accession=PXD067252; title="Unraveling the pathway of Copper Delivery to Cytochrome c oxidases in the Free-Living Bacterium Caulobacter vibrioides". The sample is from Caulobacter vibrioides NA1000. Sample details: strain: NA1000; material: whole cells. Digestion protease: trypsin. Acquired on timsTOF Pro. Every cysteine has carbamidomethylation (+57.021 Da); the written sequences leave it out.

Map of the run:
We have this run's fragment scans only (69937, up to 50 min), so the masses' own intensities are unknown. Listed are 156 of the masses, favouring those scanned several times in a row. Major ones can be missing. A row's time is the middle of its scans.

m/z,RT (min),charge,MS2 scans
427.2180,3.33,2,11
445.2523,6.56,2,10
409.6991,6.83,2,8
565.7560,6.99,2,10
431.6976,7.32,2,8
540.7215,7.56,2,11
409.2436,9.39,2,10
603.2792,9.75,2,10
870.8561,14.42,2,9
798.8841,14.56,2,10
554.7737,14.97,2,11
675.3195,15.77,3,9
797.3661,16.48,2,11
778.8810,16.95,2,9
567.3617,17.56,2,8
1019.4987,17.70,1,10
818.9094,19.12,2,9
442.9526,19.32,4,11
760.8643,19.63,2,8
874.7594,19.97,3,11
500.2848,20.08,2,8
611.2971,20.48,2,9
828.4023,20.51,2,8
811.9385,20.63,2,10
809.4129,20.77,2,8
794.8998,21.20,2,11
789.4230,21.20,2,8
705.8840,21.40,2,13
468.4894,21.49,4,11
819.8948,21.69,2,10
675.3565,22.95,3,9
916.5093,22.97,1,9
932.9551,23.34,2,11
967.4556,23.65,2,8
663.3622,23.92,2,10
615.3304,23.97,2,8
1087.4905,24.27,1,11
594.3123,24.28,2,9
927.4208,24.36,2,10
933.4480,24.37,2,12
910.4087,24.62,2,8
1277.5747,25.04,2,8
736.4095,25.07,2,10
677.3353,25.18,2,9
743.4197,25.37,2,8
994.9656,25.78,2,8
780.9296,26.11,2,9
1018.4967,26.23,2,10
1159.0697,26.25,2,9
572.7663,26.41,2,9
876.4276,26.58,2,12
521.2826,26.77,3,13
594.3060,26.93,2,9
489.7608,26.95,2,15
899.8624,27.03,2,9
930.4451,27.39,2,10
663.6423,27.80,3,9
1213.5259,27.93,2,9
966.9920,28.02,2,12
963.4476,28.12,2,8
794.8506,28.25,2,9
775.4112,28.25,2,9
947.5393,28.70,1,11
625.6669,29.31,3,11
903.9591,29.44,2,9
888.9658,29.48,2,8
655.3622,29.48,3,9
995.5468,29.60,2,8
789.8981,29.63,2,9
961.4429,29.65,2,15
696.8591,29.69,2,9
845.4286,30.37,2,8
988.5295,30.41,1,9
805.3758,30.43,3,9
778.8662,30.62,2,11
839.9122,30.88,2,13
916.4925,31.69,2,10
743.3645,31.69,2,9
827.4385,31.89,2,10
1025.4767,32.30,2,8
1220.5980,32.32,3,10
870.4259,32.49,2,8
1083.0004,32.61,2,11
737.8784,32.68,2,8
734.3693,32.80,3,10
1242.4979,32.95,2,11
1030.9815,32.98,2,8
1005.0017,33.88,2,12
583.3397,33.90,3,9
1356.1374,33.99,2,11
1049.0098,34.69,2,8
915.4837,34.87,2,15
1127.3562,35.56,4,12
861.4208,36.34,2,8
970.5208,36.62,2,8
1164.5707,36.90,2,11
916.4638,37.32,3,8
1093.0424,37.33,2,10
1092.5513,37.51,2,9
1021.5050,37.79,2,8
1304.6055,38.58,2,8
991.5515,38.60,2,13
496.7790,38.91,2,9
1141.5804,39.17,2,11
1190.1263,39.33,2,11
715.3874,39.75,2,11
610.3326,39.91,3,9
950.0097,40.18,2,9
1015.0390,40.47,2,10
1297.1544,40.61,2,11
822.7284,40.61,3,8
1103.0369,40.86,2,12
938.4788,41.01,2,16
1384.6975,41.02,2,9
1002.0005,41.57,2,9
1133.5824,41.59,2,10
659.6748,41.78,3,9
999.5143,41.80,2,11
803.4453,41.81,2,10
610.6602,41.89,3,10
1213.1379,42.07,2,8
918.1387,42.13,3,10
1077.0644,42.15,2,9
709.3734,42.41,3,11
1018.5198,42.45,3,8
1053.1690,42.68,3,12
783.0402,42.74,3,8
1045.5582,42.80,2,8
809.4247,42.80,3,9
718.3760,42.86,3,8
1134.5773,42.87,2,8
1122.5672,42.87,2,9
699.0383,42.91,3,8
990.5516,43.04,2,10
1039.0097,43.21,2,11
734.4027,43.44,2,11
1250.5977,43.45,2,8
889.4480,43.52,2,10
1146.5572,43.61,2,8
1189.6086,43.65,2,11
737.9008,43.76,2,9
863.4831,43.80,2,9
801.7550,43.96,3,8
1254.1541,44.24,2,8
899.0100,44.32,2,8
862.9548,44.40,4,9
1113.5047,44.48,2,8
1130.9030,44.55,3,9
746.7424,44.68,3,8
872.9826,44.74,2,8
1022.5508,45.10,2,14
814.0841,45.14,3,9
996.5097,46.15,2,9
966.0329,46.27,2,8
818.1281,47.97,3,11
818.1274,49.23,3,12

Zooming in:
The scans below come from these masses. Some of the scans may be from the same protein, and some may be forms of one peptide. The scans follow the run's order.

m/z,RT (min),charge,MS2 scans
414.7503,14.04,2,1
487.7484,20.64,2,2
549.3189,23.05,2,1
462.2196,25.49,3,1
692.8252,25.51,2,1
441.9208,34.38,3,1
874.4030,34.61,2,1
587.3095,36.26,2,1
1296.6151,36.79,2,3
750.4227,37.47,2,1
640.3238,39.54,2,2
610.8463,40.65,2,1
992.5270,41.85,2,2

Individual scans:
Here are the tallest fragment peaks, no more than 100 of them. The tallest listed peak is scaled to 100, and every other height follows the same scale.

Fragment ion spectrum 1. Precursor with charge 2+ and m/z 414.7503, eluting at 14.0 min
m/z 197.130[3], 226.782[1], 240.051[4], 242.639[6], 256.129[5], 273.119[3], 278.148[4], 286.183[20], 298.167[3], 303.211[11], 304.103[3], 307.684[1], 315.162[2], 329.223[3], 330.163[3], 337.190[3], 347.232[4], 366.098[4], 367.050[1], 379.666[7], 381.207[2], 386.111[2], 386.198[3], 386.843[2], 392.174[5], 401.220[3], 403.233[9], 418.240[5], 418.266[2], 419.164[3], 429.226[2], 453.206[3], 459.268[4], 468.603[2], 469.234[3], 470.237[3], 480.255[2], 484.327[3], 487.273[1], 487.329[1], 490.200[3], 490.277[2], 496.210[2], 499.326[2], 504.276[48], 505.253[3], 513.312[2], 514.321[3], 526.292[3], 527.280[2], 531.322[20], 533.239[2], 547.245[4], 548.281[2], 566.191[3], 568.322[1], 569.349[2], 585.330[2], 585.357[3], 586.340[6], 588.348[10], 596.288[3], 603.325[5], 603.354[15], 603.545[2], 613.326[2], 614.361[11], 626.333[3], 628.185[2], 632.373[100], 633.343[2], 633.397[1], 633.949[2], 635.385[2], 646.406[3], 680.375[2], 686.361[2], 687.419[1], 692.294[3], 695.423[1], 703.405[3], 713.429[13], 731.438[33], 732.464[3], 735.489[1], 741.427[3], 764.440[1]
Candidate peptides:
1. PVTLDRK, 95%
From: histidine kinase (CCNA_02967, A0A0H3CBZ2)
Fragment matches:
y5+	632.373
y6+	731.438
y4+	531.322
y2-NH3+	286.183
y6-H2O+	713.429
y2+	303.211
y5-H2O+	614.361
y3+	418.240
int TLD	330.163
b5+	526.292
b2+	197.130
y3-NH3+	401.220
y4-H2O+	513.312
y5-H2O++	307.684

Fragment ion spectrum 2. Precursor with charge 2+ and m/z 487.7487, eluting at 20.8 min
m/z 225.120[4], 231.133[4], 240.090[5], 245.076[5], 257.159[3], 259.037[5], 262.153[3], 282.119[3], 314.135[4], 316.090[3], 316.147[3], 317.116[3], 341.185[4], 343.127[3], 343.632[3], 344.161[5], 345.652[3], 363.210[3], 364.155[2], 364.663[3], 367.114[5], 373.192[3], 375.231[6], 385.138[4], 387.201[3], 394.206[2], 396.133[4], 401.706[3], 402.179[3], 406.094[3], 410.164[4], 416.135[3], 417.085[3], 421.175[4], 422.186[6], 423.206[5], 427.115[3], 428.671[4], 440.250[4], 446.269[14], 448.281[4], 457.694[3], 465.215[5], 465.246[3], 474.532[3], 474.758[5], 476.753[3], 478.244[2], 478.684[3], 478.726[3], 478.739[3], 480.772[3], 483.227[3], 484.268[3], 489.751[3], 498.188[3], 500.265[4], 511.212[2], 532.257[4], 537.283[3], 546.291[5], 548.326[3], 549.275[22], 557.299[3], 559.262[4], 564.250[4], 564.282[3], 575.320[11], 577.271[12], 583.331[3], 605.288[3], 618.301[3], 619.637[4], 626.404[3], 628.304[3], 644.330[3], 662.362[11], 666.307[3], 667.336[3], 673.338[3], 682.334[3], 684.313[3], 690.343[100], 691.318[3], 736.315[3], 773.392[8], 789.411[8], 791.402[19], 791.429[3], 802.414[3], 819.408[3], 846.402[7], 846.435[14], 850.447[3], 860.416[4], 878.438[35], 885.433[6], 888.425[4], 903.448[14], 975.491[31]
Candidate peptides:
1. AGGVDEALSR, 99%
From: histidine kinase (CCNA_02967, A0A0H3CBZ2)
Fragment matches:
y6+	690.343
y8+	846.435
y9+	903.448
y4+	446.269
y5+	575.320
y7+	789.411
y3+	375.231
y9-H2O+	885.433
y2+	262.153
y5-H2O+	557.299
prec-H2O++	478.739
b6-H2O+	511.212

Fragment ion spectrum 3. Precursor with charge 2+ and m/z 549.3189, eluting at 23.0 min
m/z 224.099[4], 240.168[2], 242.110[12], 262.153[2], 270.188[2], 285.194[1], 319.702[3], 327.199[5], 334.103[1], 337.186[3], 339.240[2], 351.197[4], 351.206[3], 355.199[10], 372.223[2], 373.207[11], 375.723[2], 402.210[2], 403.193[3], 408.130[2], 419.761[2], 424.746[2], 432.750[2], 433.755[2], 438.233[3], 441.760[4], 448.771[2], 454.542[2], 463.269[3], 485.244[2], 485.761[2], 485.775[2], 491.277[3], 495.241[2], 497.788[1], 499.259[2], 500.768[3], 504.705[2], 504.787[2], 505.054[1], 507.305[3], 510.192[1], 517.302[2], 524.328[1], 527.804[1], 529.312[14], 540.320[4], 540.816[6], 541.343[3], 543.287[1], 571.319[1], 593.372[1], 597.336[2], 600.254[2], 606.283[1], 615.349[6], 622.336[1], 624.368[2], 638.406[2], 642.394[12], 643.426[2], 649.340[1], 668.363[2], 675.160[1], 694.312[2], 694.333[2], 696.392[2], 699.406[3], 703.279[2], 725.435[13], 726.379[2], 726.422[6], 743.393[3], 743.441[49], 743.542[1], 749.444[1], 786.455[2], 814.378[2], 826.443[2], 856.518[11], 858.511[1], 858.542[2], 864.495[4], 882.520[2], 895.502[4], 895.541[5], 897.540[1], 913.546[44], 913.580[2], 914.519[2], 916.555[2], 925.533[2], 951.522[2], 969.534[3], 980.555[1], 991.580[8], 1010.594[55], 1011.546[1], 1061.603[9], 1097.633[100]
Candidate peptides:
1. SPGLTLRPEK, 99%
From: M23 family peptidoglycan-specific endopeptidase LdpF (ldpF, A0A0H3CDN2)
Fragment matches:
prec+	1097.633
y9+	1010.594
y6+	743.441
y8+	913.546
y4+	529.312
b7+	725.435
y5+	642.394
b3+	242.110
y3+	373.207
y7+	856.518
b4+	355.199
y6-NH3+	726.422
prec-NH3++	540.816
y8-H2O+	895.541
prec-H2O++	540.320
b3-H2O+	224.099
b4-H2O+	337.186
b5-H2O+	438.233
b9+	951.522
y6++	372.223
y8-NH3++	448.771
y7-H2O++	419.761

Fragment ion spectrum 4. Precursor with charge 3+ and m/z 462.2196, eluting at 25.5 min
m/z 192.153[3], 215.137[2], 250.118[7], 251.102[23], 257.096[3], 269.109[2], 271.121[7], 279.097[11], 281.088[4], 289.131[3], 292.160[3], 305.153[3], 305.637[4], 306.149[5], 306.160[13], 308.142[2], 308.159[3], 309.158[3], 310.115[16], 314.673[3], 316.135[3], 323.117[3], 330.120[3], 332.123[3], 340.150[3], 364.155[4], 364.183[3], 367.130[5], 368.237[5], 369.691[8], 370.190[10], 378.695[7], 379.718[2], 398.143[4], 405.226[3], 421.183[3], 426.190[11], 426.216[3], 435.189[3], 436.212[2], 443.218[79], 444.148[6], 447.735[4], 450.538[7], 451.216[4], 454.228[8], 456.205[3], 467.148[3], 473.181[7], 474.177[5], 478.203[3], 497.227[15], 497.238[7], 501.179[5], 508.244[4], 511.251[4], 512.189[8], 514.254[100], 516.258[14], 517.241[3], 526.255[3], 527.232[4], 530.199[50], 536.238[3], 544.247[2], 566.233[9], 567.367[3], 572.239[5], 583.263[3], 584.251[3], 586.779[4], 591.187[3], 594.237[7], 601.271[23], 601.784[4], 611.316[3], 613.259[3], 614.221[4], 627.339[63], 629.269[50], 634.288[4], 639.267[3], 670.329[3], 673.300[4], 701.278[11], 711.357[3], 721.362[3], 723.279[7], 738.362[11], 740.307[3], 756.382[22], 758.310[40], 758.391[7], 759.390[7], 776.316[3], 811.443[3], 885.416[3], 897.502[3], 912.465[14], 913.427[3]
Candidate peptides:
1. GHDYGVEIAHMR, 99%
From: Isoaspartyl peptidase (CCNA_00096, A0A0H3C578)
Fragment matches:
y4+	514.254
y3+	443.218
y5+	627.339
b6+	629.269
b5+	530.199
b7+	758.310
int DY-CO	251.102
a6+	601.271
y6+	756.382
b3+	310.115
y4-NH3+	497.227
y8+	912.465
y2+	306.160
int DY	279.097
y3-NH3+	426.190
y6-H2O++	369.691
b5-H2O+	512.189
y6++	378.695
b4+	473.181
y8-H2O++	447.735
y10-H2O++	586.779
y2-NH3+	289.131
b7-H2O+	740.307
int DYGV	435.189
int HM	269.109

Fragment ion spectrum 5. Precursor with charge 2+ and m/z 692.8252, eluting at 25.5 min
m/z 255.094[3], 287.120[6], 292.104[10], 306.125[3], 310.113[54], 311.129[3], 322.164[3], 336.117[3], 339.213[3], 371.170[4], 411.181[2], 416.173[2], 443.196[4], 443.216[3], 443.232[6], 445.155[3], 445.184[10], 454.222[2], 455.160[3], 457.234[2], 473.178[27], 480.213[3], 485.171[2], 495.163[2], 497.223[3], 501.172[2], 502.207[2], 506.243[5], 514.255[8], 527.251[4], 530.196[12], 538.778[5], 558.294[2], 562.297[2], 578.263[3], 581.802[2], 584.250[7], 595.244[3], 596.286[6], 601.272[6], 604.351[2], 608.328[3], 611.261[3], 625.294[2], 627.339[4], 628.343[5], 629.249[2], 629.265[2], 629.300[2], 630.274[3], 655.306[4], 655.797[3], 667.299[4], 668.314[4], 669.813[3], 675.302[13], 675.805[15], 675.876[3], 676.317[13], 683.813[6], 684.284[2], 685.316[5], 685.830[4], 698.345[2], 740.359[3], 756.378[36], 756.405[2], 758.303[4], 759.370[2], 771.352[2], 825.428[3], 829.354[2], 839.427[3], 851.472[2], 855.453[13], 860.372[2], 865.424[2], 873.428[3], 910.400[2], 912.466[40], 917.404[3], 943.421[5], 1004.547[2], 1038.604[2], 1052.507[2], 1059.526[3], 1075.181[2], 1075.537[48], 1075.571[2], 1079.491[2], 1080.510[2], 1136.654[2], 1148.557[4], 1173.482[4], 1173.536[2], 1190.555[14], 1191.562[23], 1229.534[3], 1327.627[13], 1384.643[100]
Same neutral mass as scan 4, at another charge and at about the same time. Shared peaks include scan 4's b5+, b6+, b7+, y3+, y4+, y5+, y6+ and y8+.
Candidate peptides:
1. GHDYGVEIAHMR, 99%
From: Isoaspartyl peptidase (CCNA_00096, A0A0H3C578)
Fragment matches:
prec+	1384.643
b3+	310.113
y9+	1075.537
y8+	912.466
y6+	756.378
b4+	473.178
y10+	1190.555
y7+	855.453
y11+	1327.627
b5+	530.196
a4+	445.184
b3-H2O+	292.104
y4+	514.255
a6+	601.272
prec-H2O++	683.813
y5+	627.339
b7+	758.303
y11-H2O++	655.306
y11-NH3++	655.797
int DYG	336.117
y3+	443.216
b6-H2O+	611.261
b4-H2O+	455.160
y4-NH3+	497.223
b10+	1079.491
b6+	629.265
y10-NH3+	1173.536

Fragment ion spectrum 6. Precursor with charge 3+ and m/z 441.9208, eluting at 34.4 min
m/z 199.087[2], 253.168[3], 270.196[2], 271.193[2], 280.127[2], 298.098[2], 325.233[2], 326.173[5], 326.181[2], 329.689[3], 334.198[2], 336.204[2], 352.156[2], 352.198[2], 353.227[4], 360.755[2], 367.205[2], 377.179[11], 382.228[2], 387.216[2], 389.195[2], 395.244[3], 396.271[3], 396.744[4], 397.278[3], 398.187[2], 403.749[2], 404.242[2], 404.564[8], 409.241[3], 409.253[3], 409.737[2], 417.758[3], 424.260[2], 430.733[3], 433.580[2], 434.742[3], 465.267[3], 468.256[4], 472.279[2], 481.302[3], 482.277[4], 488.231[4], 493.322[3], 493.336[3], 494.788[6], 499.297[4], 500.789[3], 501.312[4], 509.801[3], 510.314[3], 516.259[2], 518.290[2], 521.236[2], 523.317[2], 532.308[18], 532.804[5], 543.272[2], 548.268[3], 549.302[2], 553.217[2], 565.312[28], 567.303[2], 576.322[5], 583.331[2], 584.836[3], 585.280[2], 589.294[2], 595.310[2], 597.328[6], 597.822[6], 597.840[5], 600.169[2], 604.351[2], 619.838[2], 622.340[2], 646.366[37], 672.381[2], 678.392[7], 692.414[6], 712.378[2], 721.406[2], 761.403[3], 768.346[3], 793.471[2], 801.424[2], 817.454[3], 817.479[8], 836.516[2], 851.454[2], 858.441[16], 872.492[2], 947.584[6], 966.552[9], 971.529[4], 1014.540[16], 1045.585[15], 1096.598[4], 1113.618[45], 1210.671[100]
Candidate peptides:
1. LPVRPDLRPGGF, 99%
From: RND family efflux transporter, MFP subunit (CCNA_03300, A0A0H3CC02)
Fragment matches:
y11+	1210.671
y10+	1113.618
y6+	646.366
int PVRPD	565.312
y8+	858.441
y9+	1014.540
y4+	377.179
b6+	678.392
b8+	947.584
y11-NH3++	597.328
int PDL	326.173
int PVR	353.227
y10-NH3+	1096.598
int VRPD	468.256
y7+	761.403
y5-NH3+	516.259
y3+	280.127

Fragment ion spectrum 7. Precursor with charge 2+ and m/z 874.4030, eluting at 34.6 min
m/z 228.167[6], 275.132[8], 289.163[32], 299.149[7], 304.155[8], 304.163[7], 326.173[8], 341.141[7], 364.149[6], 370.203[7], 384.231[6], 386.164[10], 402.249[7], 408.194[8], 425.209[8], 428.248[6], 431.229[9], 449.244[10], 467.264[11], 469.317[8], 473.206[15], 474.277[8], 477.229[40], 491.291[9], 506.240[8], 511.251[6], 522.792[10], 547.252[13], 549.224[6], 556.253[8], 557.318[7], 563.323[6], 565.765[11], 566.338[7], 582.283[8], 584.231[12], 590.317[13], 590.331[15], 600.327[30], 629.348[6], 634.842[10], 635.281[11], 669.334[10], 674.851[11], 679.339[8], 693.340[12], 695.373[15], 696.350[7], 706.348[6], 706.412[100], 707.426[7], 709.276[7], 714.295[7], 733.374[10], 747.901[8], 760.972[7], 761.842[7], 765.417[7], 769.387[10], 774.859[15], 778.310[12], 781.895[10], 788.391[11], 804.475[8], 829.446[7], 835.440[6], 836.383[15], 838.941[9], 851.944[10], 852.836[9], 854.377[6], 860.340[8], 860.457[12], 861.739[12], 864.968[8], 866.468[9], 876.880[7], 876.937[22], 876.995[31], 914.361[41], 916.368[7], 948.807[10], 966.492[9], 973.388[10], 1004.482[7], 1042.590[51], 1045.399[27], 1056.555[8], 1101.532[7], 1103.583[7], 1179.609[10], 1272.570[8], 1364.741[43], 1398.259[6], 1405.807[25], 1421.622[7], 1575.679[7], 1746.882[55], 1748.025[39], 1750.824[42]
Candidate peptides:
1. AEYILLMHDDGGEER, 90%
From: YCII-related domain-containing protein (CCNA_01628, A0A0H3C8F0)
Fragment matches:
y8+	914.361
b4+	477.229
y9+	1045.399
y4-NH3+	473.206
y5+	547.252
b5+	590.317
y2+	304.163
b3+	364.149

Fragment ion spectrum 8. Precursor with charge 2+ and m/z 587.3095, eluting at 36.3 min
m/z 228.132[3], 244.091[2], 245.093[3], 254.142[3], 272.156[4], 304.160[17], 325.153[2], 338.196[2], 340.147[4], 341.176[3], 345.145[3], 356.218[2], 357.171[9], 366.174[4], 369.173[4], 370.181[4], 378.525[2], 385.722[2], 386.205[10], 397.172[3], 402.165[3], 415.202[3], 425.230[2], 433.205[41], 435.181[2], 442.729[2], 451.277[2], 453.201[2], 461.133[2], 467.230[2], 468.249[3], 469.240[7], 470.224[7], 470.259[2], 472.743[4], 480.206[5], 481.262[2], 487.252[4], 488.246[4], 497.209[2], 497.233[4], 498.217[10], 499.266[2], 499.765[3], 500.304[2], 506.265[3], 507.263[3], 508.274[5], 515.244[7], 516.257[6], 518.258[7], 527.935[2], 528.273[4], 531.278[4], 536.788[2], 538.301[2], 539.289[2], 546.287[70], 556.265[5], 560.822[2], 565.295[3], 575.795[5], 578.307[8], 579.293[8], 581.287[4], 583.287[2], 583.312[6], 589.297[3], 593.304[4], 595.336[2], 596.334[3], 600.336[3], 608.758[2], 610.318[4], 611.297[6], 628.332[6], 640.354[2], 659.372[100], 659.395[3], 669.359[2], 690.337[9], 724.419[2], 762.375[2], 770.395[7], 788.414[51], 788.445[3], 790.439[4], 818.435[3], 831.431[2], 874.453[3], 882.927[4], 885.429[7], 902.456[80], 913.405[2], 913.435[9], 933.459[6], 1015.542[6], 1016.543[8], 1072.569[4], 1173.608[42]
Candidate peptides:
1. TGLNELLEER, 99%
From: histidine kinase (CCNA_02967, A0A0H3CBZ2)
Fragment matches:
y5+	659.372
y7+	902.456
y4+	546.287
y6+	788.414
prec+	1173.608
y3+	433.205
y2+	304.160
b4+	386.205
b5-NH3+	498.217
prec-H2O++	578.307
y6-H2O+	770.395
y7-NH3+	885.429
b5+	515.244
b6+	628.332
y8+	1015.542
b6-NH3+	611.297
y8++	508.274
y9+	1072.569
b6-H2O+	610.318
y4-H2O+	528.273
a5+	487.252
b4-NH3+	369.173
b3+	272.156
b5-H2O+	497.233
y8-NH3++	499.765
a6+	600.336
int LN	228.132
y9++	536.788
y7-H2O++	442.729
int NE	244.091
int ELL	356.218
int LNEL	470.259
y8-H2O++	499.266

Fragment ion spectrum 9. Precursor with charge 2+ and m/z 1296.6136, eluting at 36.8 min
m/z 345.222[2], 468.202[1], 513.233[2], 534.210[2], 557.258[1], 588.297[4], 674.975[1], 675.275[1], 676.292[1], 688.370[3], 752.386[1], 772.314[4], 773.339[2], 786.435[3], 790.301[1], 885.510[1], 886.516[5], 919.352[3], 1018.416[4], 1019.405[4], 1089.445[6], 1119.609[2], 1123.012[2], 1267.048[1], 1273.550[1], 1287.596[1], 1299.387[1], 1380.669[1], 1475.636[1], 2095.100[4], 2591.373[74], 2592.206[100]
Candidate peptides:
1. ACETAAADEVAPESAAYVVVDTQPK, 90%
From: DUF2155 domain-containing protein (CCNA_01963, A0A0H3C7V3)
Fragment matches:
prec+	2592.206
b11+	1089.445
y5+	588.297
b10+	1018.416
b9+	919.352
y7+	786.435
y10+	1119.609
prec-H2O++	1287.596
b8+	790.301
y14++	752.386
y8+	885.510
b7+	675.275

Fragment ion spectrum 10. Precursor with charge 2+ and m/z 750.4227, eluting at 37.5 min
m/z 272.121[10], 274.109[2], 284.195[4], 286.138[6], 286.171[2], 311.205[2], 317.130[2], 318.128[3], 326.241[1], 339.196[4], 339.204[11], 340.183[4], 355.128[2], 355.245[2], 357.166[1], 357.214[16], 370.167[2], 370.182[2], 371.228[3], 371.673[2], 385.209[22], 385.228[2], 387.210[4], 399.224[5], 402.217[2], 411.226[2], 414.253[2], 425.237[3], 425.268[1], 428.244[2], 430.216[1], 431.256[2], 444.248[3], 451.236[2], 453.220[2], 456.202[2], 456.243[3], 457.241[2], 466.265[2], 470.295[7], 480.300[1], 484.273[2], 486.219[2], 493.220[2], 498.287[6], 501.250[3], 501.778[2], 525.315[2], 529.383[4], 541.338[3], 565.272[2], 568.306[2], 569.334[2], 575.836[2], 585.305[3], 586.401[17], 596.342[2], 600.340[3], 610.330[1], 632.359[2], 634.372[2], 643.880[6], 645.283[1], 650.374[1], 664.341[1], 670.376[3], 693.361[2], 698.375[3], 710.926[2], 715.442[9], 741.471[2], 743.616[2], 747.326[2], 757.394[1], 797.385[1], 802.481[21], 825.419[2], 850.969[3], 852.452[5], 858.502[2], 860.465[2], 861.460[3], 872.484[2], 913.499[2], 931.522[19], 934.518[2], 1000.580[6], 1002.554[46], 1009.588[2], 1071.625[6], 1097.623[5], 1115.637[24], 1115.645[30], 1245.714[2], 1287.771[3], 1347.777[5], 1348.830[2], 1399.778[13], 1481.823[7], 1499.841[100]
Candidate peptides:
1. VDGLIAESEGLLKR, 99%
From: histidine kinase (CCNA_02967, A0A0H3CBZ2)
Fragment matches:
prec+	1499.841
y9+	1002.554
y10+	1115.645
b4+	385.209
y7+	802.481
y8+	931.522
y5+	586.401
a4+	357.214
b3+	272.121
y6+	715.442
a5+	470.295
int DGL	286.138
b5+	498.287
int DGLI	399.224
y10-H2O+	1097.623
y4+	529.383
a7+	670.376
a6+	541.338
b7+	698.375
y12-H2O++	634.372
b6+	569.334
y9++	501.778
y8++	466.265
y8-H2O+	913.499

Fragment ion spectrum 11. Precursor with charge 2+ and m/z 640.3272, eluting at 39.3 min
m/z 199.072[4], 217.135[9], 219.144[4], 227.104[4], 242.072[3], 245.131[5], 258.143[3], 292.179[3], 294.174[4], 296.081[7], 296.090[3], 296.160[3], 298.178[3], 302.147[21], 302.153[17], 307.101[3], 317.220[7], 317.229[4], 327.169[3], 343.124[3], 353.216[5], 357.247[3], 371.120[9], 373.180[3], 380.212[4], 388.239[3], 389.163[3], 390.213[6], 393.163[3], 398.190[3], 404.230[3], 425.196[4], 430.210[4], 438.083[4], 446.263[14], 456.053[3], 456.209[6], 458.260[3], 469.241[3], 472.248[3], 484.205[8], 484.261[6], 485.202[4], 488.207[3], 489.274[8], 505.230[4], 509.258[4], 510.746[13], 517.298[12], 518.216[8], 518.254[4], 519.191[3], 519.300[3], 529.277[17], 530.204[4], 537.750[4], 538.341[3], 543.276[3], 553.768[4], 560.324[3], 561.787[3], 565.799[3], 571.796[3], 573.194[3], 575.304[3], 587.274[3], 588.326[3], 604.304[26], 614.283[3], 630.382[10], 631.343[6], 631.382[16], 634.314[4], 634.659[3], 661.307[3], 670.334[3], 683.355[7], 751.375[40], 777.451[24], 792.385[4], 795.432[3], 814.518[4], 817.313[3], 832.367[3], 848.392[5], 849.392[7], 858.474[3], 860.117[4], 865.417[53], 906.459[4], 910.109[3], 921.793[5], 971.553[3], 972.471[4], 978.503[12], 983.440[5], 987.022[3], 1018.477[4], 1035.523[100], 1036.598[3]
Candidate peptides:
1. MIGLNFDVTNR, 99%
From: histidine kinase (CCNA_02967, A0A0H3CBZ2)
Fragment matches:
y9+	1035.523
y7+	865.417
y6+	751.375
y5+	604.304
b5+	529.277
b3+	302.153
y8+	978.503
a2+	217.135
y4+	489.274
y3+	390.213
b2+	245.131
y7-NH3+	848.392
y9-H2O++	509.258
y3-NH3+	373.180
y5-NH3+	587.274
y10-H2O++	565.799
y4-NH3+	472.248
Looks chimeric with: EDSGLFLAEGLK, charge 2, m/z 639.83; its peaks: y3+ 317.220, y4+ 446.263, y5+ 517.298, y6+ 630.382, y7+ 777.451

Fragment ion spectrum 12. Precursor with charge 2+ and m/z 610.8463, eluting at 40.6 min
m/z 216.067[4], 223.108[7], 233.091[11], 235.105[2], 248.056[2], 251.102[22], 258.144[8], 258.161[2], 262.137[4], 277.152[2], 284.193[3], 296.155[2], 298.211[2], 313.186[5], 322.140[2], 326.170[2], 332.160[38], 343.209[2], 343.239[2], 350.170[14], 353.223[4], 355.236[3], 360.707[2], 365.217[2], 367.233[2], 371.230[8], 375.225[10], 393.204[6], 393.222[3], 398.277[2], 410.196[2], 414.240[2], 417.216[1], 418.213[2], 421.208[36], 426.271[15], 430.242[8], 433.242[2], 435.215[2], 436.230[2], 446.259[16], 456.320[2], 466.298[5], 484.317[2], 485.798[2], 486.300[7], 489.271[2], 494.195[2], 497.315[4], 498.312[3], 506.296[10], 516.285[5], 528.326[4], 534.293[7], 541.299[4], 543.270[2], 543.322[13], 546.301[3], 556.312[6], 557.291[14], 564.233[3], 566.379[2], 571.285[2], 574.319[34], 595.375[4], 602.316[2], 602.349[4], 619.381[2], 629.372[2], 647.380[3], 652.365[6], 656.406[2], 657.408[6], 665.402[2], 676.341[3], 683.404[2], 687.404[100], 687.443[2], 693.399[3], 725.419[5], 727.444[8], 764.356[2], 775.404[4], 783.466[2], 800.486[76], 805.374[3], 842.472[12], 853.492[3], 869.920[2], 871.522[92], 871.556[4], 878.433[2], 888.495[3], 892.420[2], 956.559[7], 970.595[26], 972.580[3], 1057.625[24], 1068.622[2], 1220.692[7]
Candidate peptides:
1. YSVAILQALDK, 99%
From: DUF2155 domain-containing protein (CCNA_01963, A0A0H3C7V3)
Fragment matches:
y6+	687.404
y8+	871.522
y7+	800.486
b3-H2O+	332.160
b4+	421.208
y5+	574.319
y9+	970.595
y10+	1057.625
b2+	251.102
y4+	446.259
int AILQ	426.271
b3+	350.170
y5-NH3+	557.291
b2-H2O+	233.091
y3+	375.225
a5+	506.296
int SVAI	371.230
int SVA	258.144
prec+	1220.692
a2+	223.108
b5+	534.293
y5-H2O+	556.312
int LQA	313.186
b5-H2O+	516.285
y2+	262.137
b6+	647.380
int ILQ	355.236
y9++	485.798
a6+	619.381
y7-NH3+	783.466
int AIL	298.211
b6-H2O+	629.372
Looks chimeric with: MMIDAILSPAR, charge 2, m/z 609.32; its peaks: y3+ 343.209, y4+ 430.242, y5+ 543.322, y6+ 656.406, y7+ 727.444, y8+ 842.472

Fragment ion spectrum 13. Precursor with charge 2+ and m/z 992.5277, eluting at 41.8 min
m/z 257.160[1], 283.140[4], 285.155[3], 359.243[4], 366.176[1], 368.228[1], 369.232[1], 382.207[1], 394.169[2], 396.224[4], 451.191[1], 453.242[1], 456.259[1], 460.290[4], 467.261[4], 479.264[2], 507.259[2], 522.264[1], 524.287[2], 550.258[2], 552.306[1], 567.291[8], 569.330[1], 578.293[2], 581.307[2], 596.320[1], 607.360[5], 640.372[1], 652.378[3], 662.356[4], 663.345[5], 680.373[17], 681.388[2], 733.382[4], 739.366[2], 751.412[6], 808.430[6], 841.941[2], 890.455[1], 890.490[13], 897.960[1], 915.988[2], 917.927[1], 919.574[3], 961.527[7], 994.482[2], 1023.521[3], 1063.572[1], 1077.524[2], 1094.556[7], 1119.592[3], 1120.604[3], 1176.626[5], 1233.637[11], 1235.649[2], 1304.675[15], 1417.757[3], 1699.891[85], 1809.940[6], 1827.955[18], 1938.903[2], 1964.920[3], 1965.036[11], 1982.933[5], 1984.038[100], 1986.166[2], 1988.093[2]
Candidate peptides:
1. GVQPGQIAGGGTAPWFTIAR, 99%
From: RND family efflux transporter, MFP subunit (CCNA_03300, A0A0H3CC02)
Fragment matches:
prec+	1984.038
y17+	1699.891
y18+	1827.955
b7+	680.373
y13+	1304.675
y7+	890.490
y12+	1233.637
b6+	567.291
y8+	961.527
b13+	1094.556
b9+	808.430
b19+	1809.940
b8+	751.412
y5+	607.360
b7-NH3+	663.345
y11+	1176.626
y4+	460.290
int PGQIA	467.261
b7-H2O+	662.356
int PGQI	396.224
y3+	359.243
int QPG	283.140
y10+ isotope	1120.604
b12+	1023.521
a7+	652.378
y10+	1119.592
b3+	285.155
y14+	1417.757
b6-NH3+	550.258
int PGQIAG	524.287
b13-NH3+	1077.524
y17-NH3++	841.941
b4+	382.207
a3+	257.160

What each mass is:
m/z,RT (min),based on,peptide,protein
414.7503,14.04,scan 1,PVTLDRK,histidine kinase (A0A0H3CBZ2)
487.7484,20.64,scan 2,AGGVDEALSR,histidine kinase (A0A0H3CBZ2)
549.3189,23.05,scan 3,SPGLTLRPEK,ldpF
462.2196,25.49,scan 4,GHDYGVEIAHMR,Isoaspartyl peptidase (A0A0H3C578)
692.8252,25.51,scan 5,GHDYGVEIAHMR,Isoaspartyl peptidase (A0A0H3C578)
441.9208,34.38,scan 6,LPVRPDLRPGGF,"RND family efflux transporter, MFP subunit (A0A0H3CC02)"
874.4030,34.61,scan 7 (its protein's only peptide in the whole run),AEYILLMHDDGGEER,YCII-related domain-containing protein (A0A0H3C8F0) (rests on one peptide)
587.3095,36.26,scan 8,TGLNELLEER,histidine kinase (A0A0H3CBZ2)
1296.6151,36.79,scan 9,ACETAAADEVAPESAAYVVVDTQPK,DUF2155 domain-containing protein (A0A0H3C7V3)
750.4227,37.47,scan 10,VDGLIAESEGLLKR,histidine kinase (A0A0H3CBZ2)
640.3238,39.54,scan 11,MIGLNFDVTNR,histidine kinase (A0A0H3CBZ2)
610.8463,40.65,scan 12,YSVAILQALDK,DUF2155 domain-containing protein (A0A0H3C7V3)
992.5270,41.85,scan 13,GVQPGQIAGGGTAPWFTIAR,"RND family efflux transporter, MFP subunit (A0A0H3CC02)"

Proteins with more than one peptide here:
- Scans 1, 2, 8, 10 and 11: 5 peptides of histidine kinase (CCNA_02967, A0A0H3CBZ2). These scans cover residues 260-270, 404-413, 509-522, 575-581 and 711-720 of its 799 residues.
- Scans 6 and 13: 2 peptides of RND family efflux transporter, MFP subunit (CCNA_03300, A0A0H3CC02). These scans cover residues 194-213 and 271-282 of its 369 residues.
- Scans 9 and 12: 2 peptides of DUF2155 domain-containing protein (CCNA_01963, A0A0H3C7V3). These scans cover residues 99-109 and 136-160 of its 212 residues.